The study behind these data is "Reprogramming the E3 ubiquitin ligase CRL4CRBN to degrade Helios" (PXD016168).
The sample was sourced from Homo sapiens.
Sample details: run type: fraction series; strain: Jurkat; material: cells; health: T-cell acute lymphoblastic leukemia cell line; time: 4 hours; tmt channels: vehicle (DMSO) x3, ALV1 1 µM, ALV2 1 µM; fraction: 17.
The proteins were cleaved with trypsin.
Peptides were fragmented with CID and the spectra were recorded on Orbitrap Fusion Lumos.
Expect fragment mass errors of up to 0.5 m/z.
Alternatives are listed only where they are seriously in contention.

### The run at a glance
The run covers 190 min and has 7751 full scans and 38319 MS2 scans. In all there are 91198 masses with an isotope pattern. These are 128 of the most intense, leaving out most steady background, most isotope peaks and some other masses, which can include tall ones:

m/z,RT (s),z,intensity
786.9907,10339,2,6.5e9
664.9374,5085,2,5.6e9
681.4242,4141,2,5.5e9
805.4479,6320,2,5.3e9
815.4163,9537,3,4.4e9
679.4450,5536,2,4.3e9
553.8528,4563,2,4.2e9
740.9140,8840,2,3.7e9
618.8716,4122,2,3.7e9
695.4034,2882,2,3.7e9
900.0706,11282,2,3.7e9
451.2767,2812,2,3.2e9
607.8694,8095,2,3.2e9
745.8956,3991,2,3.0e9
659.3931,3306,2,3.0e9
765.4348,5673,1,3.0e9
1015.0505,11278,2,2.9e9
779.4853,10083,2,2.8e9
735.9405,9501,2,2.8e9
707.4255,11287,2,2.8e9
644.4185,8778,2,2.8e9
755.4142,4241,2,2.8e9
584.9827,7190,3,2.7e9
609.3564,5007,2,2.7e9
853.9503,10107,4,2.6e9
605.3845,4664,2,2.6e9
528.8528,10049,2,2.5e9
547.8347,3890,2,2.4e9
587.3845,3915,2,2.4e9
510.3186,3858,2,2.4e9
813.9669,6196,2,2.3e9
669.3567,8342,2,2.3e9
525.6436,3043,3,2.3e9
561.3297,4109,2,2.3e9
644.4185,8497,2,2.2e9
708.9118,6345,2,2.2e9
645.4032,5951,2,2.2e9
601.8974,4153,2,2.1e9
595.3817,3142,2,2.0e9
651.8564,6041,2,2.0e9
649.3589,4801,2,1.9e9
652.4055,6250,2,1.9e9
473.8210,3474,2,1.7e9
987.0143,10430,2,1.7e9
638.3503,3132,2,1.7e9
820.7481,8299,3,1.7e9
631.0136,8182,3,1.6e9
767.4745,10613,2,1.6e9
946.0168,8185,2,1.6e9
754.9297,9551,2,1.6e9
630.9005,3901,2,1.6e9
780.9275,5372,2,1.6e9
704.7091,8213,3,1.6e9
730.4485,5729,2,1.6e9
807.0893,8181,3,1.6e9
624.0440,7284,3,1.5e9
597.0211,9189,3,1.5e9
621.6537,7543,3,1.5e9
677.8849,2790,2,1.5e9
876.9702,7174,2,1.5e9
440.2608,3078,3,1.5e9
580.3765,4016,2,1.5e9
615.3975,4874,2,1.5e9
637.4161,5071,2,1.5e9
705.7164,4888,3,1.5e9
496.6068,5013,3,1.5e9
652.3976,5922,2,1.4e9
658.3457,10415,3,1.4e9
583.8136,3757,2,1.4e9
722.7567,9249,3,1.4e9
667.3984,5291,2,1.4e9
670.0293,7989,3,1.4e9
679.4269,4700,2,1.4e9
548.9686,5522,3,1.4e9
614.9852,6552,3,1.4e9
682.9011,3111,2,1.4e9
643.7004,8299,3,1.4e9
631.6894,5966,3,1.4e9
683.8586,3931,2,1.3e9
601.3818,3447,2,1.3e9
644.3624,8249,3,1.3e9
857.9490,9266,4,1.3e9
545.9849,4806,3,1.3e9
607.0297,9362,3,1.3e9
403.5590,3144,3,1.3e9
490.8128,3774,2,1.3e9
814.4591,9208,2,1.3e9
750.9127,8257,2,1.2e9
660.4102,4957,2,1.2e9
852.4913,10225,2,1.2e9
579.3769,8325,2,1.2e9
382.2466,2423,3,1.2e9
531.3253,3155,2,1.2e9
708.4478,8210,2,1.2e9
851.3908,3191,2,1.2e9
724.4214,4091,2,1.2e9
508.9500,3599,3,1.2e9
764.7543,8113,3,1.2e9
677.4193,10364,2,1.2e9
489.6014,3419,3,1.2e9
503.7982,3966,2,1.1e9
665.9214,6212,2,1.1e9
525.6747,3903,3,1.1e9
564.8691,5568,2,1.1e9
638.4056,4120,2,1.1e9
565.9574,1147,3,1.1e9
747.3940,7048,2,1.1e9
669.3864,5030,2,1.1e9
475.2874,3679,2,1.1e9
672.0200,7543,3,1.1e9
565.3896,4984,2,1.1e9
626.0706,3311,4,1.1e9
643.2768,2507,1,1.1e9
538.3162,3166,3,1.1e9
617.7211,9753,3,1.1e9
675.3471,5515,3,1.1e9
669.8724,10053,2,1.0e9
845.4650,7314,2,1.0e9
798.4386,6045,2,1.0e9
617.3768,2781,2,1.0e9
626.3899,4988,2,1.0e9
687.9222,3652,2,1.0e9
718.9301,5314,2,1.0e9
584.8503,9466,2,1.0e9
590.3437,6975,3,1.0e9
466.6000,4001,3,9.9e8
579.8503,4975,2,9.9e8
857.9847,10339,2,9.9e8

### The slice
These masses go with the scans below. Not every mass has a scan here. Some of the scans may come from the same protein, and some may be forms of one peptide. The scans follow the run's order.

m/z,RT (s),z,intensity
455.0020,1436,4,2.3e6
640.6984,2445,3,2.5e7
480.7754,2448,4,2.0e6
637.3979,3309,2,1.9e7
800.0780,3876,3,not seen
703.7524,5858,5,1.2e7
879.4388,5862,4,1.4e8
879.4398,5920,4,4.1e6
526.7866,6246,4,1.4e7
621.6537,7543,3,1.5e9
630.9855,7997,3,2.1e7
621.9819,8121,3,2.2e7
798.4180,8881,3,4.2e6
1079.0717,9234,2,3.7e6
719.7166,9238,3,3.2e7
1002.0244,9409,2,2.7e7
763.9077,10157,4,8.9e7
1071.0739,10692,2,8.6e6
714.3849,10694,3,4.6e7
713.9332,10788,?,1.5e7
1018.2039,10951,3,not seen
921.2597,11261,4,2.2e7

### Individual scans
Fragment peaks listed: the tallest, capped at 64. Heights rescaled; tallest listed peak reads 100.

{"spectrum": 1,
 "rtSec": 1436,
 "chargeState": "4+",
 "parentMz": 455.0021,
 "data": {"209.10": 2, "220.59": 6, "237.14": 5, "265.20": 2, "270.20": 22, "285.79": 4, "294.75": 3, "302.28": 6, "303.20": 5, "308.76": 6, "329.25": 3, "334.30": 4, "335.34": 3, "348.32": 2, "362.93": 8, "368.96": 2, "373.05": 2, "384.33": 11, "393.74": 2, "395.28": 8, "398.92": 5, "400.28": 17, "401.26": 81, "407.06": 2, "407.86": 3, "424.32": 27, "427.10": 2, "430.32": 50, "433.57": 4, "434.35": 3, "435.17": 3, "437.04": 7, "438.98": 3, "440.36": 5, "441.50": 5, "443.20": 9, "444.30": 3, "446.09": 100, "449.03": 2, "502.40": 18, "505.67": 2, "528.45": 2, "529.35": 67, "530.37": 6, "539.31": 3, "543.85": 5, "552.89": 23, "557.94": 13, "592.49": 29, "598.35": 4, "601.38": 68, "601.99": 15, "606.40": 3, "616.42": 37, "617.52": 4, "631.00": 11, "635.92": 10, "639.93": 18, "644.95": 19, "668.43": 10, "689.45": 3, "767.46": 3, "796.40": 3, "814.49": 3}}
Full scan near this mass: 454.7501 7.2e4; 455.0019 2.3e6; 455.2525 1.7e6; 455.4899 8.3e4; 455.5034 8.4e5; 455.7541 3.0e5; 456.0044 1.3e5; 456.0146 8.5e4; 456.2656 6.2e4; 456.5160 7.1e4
Matched peaks: 440.36 is y3, 539.31 is y4, 270.20 is y4++, 668.43 is y5, 767.46 is y6, 384.33 is y6++, 502.40 is y8++, 552.89 is y9++, 601.38 is y10++, 401.26 is y10+++, 644.95 is y11++, 430.32 is y11+++, 329.25 is b1, 400.28 is b2, 529.35 is b3, 616.42 is b4, 814.49 is b6, 639.93 is b10++, 592.49 is y10-H2O++, 635.92 is y11-H2O++, 631.00 is b10-H2O++, 530.37 is b3 M+1, 617.52 is b4 M+1
Possible peptides:
1. [TMT6plex]-VAESPTVHVEVHQR (0.99)

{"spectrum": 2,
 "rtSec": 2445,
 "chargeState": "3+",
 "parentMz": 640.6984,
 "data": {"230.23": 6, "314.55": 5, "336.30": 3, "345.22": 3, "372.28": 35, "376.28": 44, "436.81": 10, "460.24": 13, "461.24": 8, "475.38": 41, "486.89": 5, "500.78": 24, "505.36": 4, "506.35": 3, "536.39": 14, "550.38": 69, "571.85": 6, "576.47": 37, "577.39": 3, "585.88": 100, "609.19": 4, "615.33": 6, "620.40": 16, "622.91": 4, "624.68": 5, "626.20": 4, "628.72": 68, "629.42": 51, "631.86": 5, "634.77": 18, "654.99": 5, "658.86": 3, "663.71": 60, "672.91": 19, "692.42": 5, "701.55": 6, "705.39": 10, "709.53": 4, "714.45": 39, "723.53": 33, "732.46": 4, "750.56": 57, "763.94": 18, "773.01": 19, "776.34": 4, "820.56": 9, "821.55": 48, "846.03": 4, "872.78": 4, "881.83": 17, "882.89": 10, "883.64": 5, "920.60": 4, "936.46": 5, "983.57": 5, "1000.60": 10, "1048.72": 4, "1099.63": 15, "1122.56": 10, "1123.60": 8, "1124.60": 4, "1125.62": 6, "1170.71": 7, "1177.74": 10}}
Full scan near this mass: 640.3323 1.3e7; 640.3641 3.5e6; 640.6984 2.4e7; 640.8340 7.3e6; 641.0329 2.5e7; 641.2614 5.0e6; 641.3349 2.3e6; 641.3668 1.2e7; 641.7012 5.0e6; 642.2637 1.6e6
Matched peaks: 376.28 is y1, 475.38 is y2, 576.47 is y3, 750.56 is y5, 821.55 is y6, 920.60 is y7, 1048.72 is y9, 1177.74 is y10, 372.28 is b4++, 436.81 is b5++, 1000.60 is b7, 500.78 is b7++, 1099.63 is b8, 550.38 is b8++, 1170.71 is b9, 585.88 is b9++, 629.42 is b10++, 672.91 is b11++, 723.53 is b12++, 773.01 is b13++, 732.46 is y5-H2O, 983.57 is b7-NH3, 620.40 is b10-H2O++, 714.45 is b12-H2O++, 763.94 is b13-H2O++, 634.77 is parent-H2O+++, 577.39 is y3 M+1
Possible peptides:
1. [TMT6plex]-IREDEGAVASSTVK[TMT6plex] (0.99)

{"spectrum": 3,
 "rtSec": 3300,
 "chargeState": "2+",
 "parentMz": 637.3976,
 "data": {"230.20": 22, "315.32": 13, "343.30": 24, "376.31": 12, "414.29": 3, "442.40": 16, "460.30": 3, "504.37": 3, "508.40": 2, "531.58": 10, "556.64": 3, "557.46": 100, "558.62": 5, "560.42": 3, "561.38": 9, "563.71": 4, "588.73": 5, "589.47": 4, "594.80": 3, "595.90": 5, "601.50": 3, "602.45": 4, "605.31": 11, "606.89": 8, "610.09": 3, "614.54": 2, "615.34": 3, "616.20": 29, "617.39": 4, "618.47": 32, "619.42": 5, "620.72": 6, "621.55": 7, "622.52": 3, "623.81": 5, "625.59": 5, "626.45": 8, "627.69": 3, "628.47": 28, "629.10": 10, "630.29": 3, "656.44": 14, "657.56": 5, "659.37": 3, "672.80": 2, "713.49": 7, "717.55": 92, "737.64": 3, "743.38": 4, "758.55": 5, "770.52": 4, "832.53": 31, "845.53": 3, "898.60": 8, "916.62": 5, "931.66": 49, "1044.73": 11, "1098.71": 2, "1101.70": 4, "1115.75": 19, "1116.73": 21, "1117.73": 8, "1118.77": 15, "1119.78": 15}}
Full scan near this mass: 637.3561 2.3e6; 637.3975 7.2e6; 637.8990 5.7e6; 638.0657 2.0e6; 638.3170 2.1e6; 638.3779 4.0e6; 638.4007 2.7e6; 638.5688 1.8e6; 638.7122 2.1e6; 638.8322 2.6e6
Matched peaks: 376.31 is y1, 504.37 is y2, 561.38 is y3, 618.47 is y4, 717.55 is y5, 832.53 is y6, 931.66 is y7, 343.30 is b1, 442.40 is b2, 557.46 is b3, 656.44 is b4, 713.49 is b5, 770.52 is b6, 898.60 is b7, 601.50 is y4-NH3, 315.32 is a1, 628.47 is parent-H2O++, 558.62 is b3 M+1, 619.42 is y4 M+1, 657.56 is b4 M+1
Possible peptides:
1. [TMT6plex]-IVDVGGQK[TMT6plex] (0.99)

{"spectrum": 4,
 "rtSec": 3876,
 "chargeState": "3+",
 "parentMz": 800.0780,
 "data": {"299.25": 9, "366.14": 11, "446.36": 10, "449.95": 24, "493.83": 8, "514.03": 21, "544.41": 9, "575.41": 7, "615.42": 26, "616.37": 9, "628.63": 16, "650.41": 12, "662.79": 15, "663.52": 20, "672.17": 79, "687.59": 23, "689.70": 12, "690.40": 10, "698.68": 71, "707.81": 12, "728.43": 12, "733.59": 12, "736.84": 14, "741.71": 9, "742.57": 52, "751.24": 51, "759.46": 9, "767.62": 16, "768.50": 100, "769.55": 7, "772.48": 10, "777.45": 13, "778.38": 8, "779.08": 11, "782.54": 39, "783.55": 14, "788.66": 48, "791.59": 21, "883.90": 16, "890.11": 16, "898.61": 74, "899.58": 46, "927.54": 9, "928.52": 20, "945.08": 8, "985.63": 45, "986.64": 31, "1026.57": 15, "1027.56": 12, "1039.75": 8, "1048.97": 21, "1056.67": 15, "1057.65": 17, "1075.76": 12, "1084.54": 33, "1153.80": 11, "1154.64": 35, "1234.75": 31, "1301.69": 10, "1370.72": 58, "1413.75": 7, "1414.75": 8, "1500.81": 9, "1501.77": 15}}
Matched peaks: 544.41 is y5, 615.42 is y6, 898.61 is y9, 449.95 is y9++, 985.63 is y10, 1056.67 is y11, 736.84 is y15++, 742.57 is b5, 927.54 is b7, 1026.57 is b8, 514.03 is b8++, 672.17 is b11++, 1413.75 is b12, 707.81 is b12++, 1500.81 is b13, 751.24 is b13++, 1048.97 is b19++, 1084.54 is b20++, 698.68 is b12-H2O++, 299.25 is a1, 628.63 is b10++ or b4, 616.37 is y6 M+1, 899.58 is y9 M+1, 986.64 is y10 M+1, 1027.56 is b8 M+1, 1414.75 is b12 M+1
Possible peptides:
1. [TMT6plex]-PAETNANVDNSASPSVAQLAGR (0.90)

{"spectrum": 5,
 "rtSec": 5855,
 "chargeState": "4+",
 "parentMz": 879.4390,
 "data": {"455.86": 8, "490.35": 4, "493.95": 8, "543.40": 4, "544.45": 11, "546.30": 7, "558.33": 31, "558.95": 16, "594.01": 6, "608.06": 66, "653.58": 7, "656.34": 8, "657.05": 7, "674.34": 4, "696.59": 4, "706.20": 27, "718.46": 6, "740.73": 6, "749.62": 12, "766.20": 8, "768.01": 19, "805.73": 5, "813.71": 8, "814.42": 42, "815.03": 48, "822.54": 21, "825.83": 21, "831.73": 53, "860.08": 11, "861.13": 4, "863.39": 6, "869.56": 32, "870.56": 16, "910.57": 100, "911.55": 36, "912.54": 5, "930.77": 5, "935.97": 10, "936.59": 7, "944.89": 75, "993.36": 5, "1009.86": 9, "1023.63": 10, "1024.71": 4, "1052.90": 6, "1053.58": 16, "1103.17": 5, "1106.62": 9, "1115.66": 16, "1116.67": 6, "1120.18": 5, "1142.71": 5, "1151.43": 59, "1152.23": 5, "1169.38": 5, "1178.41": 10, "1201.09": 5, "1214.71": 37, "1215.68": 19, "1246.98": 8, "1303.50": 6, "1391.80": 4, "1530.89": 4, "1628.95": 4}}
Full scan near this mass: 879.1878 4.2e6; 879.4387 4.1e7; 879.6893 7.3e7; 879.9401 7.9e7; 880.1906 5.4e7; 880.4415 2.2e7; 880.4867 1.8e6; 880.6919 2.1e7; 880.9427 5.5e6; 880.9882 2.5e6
Matched peaks: 490.35 is y2, 653.58 is y3, 910.57 is y5, 455.86 is y5++, 1023.63 is y6, 1530.89 is y11, 766.20 is y11++, 1009.86 is y15++, 1151.43 is y18++, 768.01 is y18+++, 493.95 is b7++, 1115.66 is b8, 558.33 is b8++, 1214.71 is b9, 608.06 is b9++, 656.34 is b10++, 706.20 is b11++, 749.62 is b12++, 944.89 is b15++, 993.36 is b16++, 1178.41 is b20++, 1246.98 is b21++, 831.73 is b21+++, 1303.50 is b22++, 869.56 is b22+++ or y13-H2O++, 911.55 is y5 M+1, 1024.71 is y6 M+1, 1116.67 is b8 M+1, 1215.68 is b9 M+1
Possible peptides:
1. [TMT6plex]-SRPSEAEEVPVSFDQPPEGSHLPC[Carbamidomethyl]YNK[TMT6plex] (0.99)

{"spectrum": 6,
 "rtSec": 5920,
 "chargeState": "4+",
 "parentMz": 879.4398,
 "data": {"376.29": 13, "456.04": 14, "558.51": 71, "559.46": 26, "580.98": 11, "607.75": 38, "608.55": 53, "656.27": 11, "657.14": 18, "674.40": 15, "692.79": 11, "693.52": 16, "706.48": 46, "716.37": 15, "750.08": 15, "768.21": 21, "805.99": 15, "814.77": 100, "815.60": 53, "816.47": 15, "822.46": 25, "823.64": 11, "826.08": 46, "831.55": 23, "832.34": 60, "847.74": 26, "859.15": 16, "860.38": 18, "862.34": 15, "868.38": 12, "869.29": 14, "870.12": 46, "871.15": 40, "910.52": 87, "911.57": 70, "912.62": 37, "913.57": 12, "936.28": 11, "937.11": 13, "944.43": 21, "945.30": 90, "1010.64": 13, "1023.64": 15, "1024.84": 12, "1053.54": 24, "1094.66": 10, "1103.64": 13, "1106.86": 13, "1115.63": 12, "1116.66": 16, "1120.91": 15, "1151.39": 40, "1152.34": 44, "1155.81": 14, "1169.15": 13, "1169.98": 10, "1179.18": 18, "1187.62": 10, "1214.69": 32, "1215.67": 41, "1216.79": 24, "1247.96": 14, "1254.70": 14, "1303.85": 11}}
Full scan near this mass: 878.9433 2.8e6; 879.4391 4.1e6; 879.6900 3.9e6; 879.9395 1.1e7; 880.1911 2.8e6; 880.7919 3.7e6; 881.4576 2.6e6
Same precursor as scan 5. Shared peaks include that scan's b9, b9++, b10++, b15++, b21+++, y5, y6 and y18++.
Matched peaks: 376.29 is y1, 910.52 is y5, 1023.64 is y6, 580.98 is y7++, 1151.39 is y18++, 1115.63 is b8, 558.51 is b8++, 1214.69 is b9, 607.75 is b9++, 656.27 is b10++, 944.43 is b15++, 831.55 is b21+++, 1169.15 is b20-H2O++, 1024.84 is y6 M+1
Possible peptides:
1. [TMT6plex]-SRPSEAEEVPVSFDQPPEGSHLPC[Carbamidomethyl]YNK[TMT6plex] (0.90)

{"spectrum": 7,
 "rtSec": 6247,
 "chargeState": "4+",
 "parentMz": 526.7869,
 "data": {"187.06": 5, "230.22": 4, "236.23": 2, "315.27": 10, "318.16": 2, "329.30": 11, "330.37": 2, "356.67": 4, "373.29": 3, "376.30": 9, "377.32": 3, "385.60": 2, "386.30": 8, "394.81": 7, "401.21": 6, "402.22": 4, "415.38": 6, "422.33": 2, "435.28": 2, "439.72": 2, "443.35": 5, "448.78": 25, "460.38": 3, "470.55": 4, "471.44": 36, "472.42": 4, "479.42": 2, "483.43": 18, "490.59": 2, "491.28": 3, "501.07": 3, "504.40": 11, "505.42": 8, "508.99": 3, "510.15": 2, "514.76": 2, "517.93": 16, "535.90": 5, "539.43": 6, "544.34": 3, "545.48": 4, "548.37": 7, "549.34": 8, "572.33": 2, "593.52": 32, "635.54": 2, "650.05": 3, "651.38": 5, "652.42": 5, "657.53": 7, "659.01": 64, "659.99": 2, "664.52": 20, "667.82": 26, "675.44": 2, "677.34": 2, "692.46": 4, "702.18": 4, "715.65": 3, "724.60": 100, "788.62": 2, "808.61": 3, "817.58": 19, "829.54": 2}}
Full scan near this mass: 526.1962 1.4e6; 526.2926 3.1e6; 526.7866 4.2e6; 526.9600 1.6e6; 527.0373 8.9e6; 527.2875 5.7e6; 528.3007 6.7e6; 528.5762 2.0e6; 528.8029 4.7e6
Matched peaks: 435.28 is y3, 548.37 is y4, 635.54 is y5, 692.46 is y6, 829.54 is y7, 535.90 is y9++, 593.52 is y10++, 659.01 is y11++, 724.60 is y12++, 483.43 is y12+++, 817.58 is y14++, 664.52 is y15+++, 471.44 is b2, 657.53 is b4, 329.30 is b4++, 788.62 is b5, 517.93 is b7++, 472.42 is b2 M+1
Possible peptides:
1. LK[TMT6plex]GEMMDLQHGSLFLR (0.99)

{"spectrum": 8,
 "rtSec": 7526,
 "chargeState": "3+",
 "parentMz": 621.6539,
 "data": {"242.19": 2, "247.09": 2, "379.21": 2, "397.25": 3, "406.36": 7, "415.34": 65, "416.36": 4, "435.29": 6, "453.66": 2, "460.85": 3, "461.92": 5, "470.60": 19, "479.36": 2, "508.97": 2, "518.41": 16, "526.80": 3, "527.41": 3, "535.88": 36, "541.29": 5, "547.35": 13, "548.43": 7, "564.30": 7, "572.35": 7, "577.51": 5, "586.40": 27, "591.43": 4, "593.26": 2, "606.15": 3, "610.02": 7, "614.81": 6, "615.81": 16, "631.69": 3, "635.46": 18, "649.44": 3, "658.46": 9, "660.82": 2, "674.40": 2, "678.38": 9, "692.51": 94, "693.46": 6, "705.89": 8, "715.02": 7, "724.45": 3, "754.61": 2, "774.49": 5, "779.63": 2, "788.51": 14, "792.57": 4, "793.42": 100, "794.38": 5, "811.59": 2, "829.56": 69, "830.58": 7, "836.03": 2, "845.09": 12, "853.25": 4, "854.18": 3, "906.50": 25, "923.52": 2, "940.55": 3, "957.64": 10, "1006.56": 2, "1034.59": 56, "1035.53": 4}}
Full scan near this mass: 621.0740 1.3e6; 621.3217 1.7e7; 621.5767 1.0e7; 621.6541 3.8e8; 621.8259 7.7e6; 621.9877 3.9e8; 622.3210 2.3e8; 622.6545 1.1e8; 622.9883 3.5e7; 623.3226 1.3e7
Relative to scan 7, this peptide measures about 241.18 Da lighter. Recurring here: scan 7's y3, y5, y6, y7, y9++ and y12++. Moved by the same mass: that scan's b5 to 547.35 (b3 here).
Matched peaks: 435.29 is y3, 635.46 is y5, 692.51 is y6, 829.56 is y7, 415.34 is y7++, 957.64 is y8, 535.88 is y9++, 724.45 is y12++, 547.35 is b3, 678.38 is b4, 793.42 is b5, 906.50 is b6, 1034.59 is b7, 586.40 is b8++, 614.81 is b9++, 658.46 is b10++, 715.02 is b11++, 788.51 is b12++, 845.09 is b13++, 940.55 is y8-NH3, 705.89 is b11-H2O++, 615.81 is parent-H2O+++, 693.46 is y6 M+1, 794.38 is b5 M+1, 830.58 is y7 M+1, 1035.53 is b7 M+1
Possible peptides:
1. [TMT6plex]-GEMMDLQHGSLFLR (0.99)

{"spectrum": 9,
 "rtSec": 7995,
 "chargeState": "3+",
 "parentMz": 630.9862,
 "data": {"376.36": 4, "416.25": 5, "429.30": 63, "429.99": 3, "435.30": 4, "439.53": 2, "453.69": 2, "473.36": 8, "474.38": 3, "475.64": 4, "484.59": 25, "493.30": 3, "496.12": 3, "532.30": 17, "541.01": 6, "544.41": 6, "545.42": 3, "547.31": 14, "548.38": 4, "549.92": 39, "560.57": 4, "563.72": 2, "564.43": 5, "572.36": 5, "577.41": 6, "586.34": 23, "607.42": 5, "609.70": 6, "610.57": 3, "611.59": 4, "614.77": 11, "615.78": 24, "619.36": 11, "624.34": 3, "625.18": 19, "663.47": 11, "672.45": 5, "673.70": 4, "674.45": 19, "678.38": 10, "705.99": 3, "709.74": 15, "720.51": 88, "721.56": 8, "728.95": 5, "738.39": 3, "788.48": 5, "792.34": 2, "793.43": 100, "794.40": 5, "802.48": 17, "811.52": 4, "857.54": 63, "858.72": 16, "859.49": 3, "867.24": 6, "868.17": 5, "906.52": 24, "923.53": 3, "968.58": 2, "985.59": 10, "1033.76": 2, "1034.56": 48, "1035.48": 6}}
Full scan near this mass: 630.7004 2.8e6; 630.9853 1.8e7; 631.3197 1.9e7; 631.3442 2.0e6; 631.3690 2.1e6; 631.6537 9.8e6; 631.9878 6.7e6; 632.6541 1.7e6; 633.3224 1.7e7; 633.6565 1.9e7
Against scan 8, this peptide measures about 28.00 Da heavier. The peaks in common include that scan's b3, b4, b5, b6, b7, b8++, b9++ and y3. Shifted by that mass, divided by the ion's charge: scan 8's b11++ to 728.95, b12++ to 802.48, y5 to 663.47, y6 to 720.51, y7 to 857.54.
Matched peaks: 435.30 is y3, 663.47 is y5, 720.51 is y6, 857.54 is y7, 429.30 is y7++, 985.59 is y8, 549.92 is y9++, 607.42 is y10++, 738.39 is y12++, 416.25 is b2, 547.31 is b3, 678.38 is b4, 793.43 is b5, 906.52 is b6, 1034.56 is b7, 586.34 is b8++, 614.77 is b9++, 728.95 is b11++, 802.48 is b12++, 625.18 is parent-H2O+++, 721.56 is y6 M+1, 794.40 is b5 M+1, 858.72 is y7 M+1, 1035.48 is b7 M+1
Possible peptides:
1. [TMT6plex]-GEMMDLQHGS[Formyl]LFLR (0.90)

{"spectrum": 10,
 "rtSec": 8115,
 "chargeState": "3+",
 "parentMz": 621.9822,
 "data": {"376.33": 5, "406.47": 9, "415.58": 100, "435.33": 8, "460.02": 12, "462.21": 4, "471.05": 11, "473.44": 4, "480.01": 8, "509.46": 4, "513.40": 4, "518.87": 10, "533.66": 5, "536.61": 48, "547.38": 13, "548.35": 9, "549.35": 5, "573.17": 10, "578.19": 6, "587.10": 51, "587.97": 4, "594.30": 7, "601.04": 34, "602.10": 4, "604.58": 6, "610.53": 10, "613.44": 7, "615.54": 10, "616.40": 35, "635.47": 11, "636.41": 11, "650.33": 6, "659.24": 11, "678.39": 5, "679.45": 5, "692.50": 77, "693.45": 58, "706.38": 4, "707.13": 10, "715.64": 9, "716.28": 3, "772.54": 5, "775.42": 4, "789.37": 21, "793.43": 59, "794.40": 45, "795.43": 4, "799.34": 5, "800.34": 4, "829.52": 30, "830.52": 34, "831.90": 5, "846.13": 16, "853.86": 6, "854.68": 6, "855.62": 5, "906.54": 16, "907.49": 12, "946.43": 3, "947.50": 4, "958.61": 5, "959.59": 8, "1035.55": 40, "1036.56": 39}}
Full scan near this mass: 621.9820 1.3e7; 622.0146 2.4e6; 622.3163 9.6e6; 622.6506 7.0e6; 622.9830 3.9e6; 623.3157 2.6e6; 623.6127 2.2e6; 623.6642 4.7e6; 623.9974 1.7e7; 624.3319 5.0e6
Against scan 8, this peptide measures about 0.98 Da heavier. Recurring here: scan 8's b4, b5, b6, y3, y5, y6, y7 and y7++.
Matched peaks: 435.33 is y3, 635.47 is y5, 692.50 is y6, 829.52 is y7, 415.58 is y7++, 958.61 is y8, 480.01 is y8++, 536.61 is y9++, 547.38 is b3, 678.39 is b4, 793.43 is b5, 906.54 is b6, 1035.55 is b7, 587.10 is b8++, 615.54 is b9++, 715.64 is b11++, 406.47 is y7-H2O++, 471.05 is y8-H2O++, 775.42 is b5-H2O, 659.24 is b10++ or y11++, 789.37 is y13++ or b12++, 616.40 is parent-H2O+++, 907.49 is b6 M+1
Possible peptides:
1. [TMT6plex]-GEMMDLQ[Deamidated]HGSLFLR (0.99)

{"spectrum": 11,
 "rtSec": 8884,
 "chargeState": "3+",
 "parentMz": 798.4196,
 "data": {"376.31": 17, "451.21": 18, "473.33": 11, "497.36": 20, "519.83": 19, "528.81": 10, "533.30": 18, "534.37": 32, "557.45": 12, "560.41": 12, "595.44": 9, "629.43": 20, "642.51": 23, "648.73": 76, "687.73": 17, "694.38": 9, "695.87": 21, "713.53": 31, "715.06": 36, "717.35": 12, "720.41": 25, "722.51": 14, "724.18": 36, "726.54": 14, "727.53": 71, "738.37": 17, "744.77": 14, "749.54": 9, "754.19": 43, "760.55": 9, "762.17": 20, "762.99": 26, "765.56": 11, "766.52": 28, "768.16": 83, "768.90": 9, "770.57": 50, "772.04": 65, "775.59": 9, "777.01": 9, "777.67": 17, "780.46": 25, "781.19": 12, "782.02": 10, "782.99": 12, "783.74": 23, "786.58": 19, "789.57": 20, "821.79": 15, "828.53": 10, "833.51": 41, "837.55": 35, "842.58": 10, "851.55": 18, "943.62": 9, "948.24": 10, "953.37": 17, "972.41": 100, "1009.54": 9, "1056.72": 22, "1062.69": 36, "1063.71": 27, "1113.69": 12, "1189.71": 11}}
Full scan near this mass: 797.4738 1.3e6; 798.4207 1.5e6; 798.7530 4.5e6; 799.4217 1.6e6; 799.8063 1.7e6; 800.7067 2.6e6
Matched peaks: none
Possible peptides: unassigned

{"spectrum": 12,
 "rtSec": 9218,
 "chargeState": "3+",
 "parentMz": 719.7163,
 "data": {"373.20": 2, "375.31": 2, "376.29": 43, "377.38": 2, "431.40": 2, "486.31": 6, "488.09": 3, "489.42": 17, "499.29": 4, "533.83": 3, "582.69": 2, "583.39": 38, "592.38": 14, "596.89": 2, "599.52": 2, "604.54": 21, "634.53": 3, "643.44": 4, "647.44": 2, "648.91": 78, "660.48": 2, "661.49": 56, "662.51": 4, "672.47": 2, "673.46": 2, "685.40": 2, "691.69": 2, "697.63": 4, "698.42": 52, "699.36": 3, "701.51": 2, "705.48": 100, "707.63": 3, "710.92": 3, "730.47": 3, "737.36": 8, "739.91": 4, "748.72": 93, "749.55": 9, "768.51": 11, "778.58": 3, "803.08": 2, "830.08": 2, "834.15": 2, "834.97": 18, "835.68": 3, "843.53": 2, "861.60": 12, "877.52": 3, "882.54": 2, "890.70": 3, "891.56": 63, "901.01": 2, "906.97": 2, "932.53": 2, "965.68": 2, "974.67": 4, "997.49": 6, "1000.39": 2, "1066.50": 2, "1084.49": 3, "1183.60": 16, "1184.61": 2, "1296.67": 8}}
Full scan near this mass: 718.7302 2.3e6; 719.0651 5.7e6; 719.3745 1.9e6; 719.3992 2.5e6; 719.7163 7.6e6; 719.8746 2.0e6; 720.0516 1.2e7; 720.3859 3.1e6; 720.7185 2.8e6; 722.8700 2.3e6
Matched peaks: 376.29 is y1, 489.42 is y2, 604.54 is y3, 661.49 is y4, 861.60 is y6, 974.67 is y7, 488.09 is y7++, 710.92 is y11++, 737.36 is b4, 997.49 is b6, 1084.49 is b7, 1183.60 is b8, 592.38 is b8++, 1296.67 is b9, 648.91 is b9++, 705.48 is b10++, 834.97 is b13++, 891.56 is b14++, 643.44 is y4-H2O, 730.47 is y5-H2O, 843.53 is y6-H2O, 1066.50 is b7-H2O, 533.83 is b7-H2O++, 583.39 is b8-H2O++, 739.91 is b11-H2O++, 768.51 is b12-H2O++, 748.72 is b11++ or y5, 377.38 is y1 M+1, 1184.61 is b8 M+1
Possible peptides:
1. [TMT6plex]-EM[Oxidation]AC[Carbamidomethyl]PYSVLISGDIK[TMT6plex] (0.99)

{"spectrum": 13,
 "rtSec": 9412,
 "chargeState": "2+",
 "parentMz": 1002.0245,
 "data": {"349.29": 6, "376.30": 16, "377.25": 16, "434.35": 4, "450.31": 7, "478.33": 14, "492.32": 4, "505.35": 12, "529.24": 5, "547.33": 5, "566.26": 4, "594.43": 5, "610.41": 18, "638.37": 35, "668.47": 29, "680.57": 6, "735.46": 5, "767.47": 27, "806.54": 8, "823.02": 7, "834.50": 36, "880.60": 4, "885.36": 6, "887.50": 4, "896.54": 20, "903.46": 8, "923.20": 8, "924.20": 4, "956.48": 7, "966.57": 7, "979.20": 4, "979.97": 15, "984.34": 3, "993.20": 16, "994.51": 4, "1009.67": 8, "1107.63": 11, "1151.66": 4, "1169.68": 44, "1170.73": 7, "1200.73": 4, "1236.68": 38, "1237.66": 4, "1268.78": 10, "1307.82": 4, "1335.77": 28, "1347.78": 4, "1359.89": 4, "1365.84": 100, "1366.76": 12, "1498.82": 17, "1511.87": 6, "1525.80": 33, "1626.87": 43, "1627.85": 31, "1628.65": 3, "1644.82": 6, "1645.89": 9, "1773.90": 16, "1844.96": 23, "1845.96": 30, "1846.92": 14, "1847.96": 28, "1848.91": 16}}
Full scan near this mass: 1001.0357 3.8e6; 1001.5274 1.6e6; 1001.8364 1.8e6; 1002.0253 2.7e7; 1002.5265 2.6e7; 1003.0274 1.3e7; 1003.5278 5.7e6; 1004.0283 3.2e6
Matched peaks: 376.30 is y1, 505.35 is y2, 668.47 is y3, 767.47 is y4, 896.54 is y5, 1009.67 is y6, 1169.68 is y7, 1268.78 is y8, 1365.84 is y9, 1525.80 is y10, 1626.87 is y11, 377.25 is b1, 478.33 is b2, 638.37 is b3, 735.46 is b4, 834.50 is b5, 994.51 is b6, 1107.63 is b7, 1236.68 is b8, 1335.77 is b9, 1498.82 is b10, 1151.66 is y7-H2O, 1347.78 is y9-H2O, 349.29 is a1, 450.31 is a2, 610.41 is a3, 806.54 is a5, 966.57 is a6, 1307.82 is a9, 993.20 is parent-H2O++, 1170.73 is y7 M+1, 1237.66 is b8 M+1, 1366.76 is y9 M+1
Possible peptides:
1. [TMT6plex]-FTC[Carbamidomethyl]PVC[Carbamidomethyl]LEVYEK[TMT6plex] (0.99)

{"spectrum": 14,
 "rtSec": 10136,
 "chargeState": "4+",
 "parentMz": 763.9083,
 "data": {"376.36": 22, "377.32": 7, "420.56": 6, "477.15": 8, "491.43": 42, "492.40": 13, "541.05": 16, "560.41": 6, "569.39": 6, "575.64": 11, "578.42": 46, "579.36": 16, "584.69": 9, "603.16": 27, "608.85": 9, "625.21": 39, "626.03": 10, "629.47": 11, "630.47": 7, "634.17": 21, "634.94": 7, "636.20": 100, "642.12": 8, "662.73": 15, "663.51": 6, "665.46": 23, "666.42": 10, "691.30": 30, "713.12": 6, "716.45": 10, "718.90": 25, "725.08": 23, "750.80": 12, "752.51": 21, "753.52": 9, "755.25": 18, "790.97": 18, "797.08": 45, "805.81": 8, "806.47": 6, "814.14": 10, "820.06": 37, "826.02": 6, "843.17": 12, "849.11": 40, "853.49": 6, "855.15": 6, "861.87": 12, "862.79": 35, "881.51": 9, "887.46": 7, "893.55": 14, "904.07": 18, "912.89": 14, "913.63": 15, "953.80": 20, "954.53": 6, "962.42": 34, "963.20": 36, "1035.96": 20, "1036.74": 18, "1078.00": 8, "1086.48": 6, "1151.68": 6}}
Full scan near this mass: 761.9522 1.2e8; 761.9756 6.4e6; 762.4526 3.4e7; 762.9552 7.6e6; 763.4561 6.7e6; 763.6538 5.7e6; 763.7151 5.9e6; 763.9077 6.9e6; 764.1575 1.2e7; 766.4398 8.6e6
Matched peaks: 376.36 is y1, 491.43 is y2, 578.42 is y3, 665.46 is y4, 752.51 is y5, 881.51 is y6, 893.55 is y15++, 420.56 is b5++, 541.05 is b7++, 584.69 is b8++, 634.17 is b9++, 662.73 is b10++, 691.30 is b11++, 755.25 is b12++, 805.81 is b13++, 912.89 is b15++, 962.42 is b16++, 1035.96 is b17++, 560.41 is y3-H2O, 377.32 is y1 M+1, 492.40 is y2 M+1, 579.36 is y3 M+1, 666.42 is y4 M+1, 753.52 is y5 M+1
Possible peptides:
1. [TMT6plex]-EHPFVLQSVGGQTLTVFTESSSDK[TMT6plex] as its M+1 isotope (0.55)
2. [TMT6plex]-EHPFVLQ[Deamidated]SVGGQTLTVFTESSSDK[TMT6plex] (0.40)
A deamidated peptide is hard to tell from a heavier isotope of the unmodified one.

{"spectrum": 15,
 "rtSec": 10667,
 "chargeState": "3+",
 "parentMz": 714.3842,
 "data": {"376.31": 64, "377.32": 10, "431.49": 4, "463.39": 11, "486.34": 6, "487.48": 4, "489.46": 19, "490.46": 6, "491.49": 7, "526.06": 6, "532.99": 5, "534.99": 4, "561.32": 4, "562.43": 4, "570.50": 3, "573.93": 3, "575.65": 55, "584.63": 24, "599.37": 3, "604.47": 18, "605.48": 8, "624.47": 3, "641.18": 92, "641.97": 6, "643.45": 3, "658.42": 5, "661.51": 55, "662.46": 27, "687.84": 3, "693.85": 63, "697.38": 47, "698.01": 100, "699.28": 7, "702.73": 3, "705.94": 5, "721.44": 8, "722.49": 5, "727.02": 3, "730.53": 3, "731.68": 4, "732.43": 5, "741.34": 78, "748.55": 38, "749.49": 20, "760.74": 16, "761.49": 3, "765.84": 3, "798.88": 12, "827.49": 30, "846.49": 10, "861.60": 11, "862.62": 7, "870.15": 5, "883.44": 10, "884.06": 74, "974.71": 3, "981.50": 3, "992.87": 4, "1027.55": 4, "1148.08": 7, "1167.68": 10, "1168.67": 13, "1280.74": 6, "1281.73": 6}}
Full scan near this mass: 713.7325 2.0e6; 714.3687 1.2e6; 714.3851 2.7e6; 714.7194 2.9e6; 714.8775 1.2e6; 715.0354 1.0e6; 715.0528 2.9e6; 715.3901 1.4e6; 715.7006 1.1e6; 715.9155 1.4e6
Compared with scan 12, this peptide measures about 16.00 Da lighter. Shared peaks include scan 12's y1, y2, y3, y4, y6 and y7. Moved by the same mass, divided by the ion's charge: that scan's b4 to 721.44, b6 to 981.50, b8 to 1167.68, b8++ to 584.63, b9 to 1280.74.
Matched peaks: 376.31 is y1, 489.46 is y2, 604.47 is y3, 661.51 is y4, 748.55 is y5, 861.60 is y6, 431.49 is y6++, 974.71 is y7, 561.32 is b3, 721.44 is b4, 981.50 is b6, 534.99 is b7++, 1167.68 is b8, 584.63 is b8++, 1280.74 is b9, 641.18 is b9++, 697.38 is b10++, 741.34 is b11++, 643.45 is y4-H2O, 730.53 is y5-H2O, 575.65 is b8-H2O++, 760.74 is b12-H2O++, 377.32 is y1 M+1, 605.48 is y3 M+1, 749.49 is y5 M+1, 862.62 is y6 M+1
Possible peptides:
1. [TMT6plex]-EMAC[Carbamidomethyl]PYSVLISGDIK[TMT6plex] (0.99)

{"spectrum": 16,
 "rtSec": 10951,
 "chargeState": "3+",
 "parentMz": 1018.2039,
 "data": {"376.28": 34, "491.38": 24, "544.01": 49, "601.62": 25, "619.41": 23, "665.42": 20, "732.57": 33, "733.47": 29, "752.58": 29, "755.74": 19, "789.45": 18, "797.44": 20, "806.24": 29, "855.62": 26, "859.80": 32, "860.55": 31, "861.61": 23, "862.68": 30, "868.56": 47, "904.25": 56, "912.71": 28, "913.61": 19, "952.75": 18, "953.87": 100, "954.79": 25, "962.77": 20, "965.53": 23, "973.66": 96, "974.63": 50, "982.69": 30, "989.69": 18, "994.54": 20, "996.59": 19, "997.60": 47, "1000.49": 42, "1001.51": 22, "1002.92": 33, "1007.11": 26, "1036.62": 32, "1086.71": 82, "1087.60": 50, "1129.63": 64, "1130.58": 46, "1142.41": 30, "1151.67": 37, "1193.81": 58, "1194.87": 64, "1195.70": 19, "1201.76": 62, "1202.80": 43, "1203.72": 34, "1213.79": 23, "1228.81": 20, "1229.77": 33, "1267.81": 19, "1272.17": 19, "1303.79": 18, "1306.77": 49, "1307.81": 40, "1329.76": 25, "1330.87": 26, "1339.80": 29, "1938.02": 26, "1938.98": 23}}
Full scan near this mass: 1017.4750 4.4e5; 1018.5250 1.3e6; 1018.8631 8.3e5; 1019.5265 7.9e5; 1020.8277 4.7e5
Matched peaks: 376.28 is y1, 491.38 is y2, 665.42 is y4, 752.58 is y5, 982.69 is y7, 1129.63 is y8, 1228.81 is y9, 1329.76 is y10, 952.75 is b6, 1267.81 is b9, 755.74 is b12++, 806.24 is b13++, 862.68 is b14++, 962.77 is b16++, 1086.71 is b18++, 1194.87 is b20++, 965.53 is y7-NH3, 1306.77 is b10-H2O, 1130.58 is y8 M+1, 1307.81 is b10-H2O M+1
Possible peptides:
1. [TMT6plex]-EHPFVLQ[Deamidated]SVGGQTLTVFTESSSDK[TMT6plex] (0.65)
2. [TMT6plex]-EHPFVLQSVGGQ[Deamidated]TLTVFTESSSDK[TMT6plex] (0.25)
Too few site-determining ions to place the modification firmly.

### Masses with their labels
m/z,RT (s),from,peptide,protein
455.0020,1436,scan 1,[TMT6plex]-VAESPTVHVEVHQR,TRIP13
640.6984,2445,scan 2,[TMT6plex]-IREDEGAVASSTVK[TMT6plex],CXXC1
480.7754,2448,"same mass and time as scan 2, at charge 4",[TMT6plex]-IREDEGAVASSTVK[TMT6plex],CXXC1
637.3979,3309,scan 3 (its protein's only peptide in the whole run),[TMT6plex]-IVDVGGQK[TMT6plex],GNA15 (rests on one peptide)
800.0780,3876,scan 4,[TMT6plex]-PAETNANVDNSASPSVAQLAGR,RCSD1
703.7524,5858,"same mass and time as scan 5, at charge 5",[TMT6plex]-SRPSEAEEVPVSFDQPPEGSHLPC[Carbamidomethyl]YNK[TMT6plex],RCSD1
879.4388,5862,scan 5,[TMT6plex]-SRPSEAEEVPVSFDQPPEGSHLPC[Carbamidomethyl]YNK[TMT6plex],RCSD1
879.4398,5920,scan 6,[TMT6plex]-SRPSEAEEVPVSFDQPPEGSHLPC[Carbamidomethyl]YNK[TMT6plex],RCSD1
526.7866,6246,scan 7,LK[TMT6plex]GEMMDLQHGSLFLR,LDHA
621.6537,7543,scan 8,[TMT6plex]-GEMMDLQHGSLFLR,LDHA
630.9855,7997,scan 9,[TMT6plex]-GEMMDLQHGS[Formyl]LFLR,LDHA
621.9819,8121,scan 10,[TMT6plex]-GEMMDLQ[Deamidated]HGSLFLR,LDHA
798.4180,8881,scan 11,not assigned,-
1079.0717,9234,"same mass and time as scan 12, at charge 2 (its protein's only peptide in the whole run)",[TMT6plex]-EM[Oxidation]AC[Carbamidomethyl]PYSVLISGDIK[TMT6plex],FAM98B (rests on one peptide)
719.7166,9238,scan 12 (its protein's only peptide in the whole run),[TMT6plex]-EM[Oxidation]AC[Carbamidomethyl]PYSVLISGDIK[TMT6plex],FAM98B (rests on one peptide)
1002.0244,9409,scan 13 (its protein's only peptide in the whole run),[TMT6plex]-FTC[Carbamidomethyl]PVC[Carbamidomethyl]LEVYEK[TMT6plex],RNF114 (rests on one peptide)
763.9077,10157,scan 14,[TMT6plex]-EHPFVLQSVGGQTLTVFTESSSDK[TMT6plex] as its M+1 isotope (uncertain),GTF2F2
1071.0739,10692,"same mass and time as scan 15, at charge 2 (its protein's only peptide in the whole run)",[TMT6plex]-EMAC[Carbamidomethyl]PYSVLISGDIK[TMT6plex],FAM98B (rests on one peptide)
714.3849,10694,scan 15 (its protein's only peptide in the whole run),[TMT6plex]-EMAC[Carbamidomethyl]PYSVLISGDIK[TMT6plex],FAM98B (rests on one peptide)
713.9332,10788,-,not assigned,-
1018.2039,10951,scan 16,[TMT6plex]-EHPFVLQ[Deamidated]SVGGQTLTVFTESSSDK[TMT6plex] (site uncertain),GTF2F2
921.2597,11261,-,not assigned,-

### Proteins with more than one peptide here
- Scans 4, 5 and 6: 2 peptides of CapZ-interacting protein (RCSD1, Q6JBY9). These scans cover residues 5-26 and 132-158 of its 416 residues.
- Scans 7, 8, 9 and 10: 2 peptides of L-lactate dehydrogenase A chain (LDHA, P00338). These scans cover residues 58-73 of its 332 residues.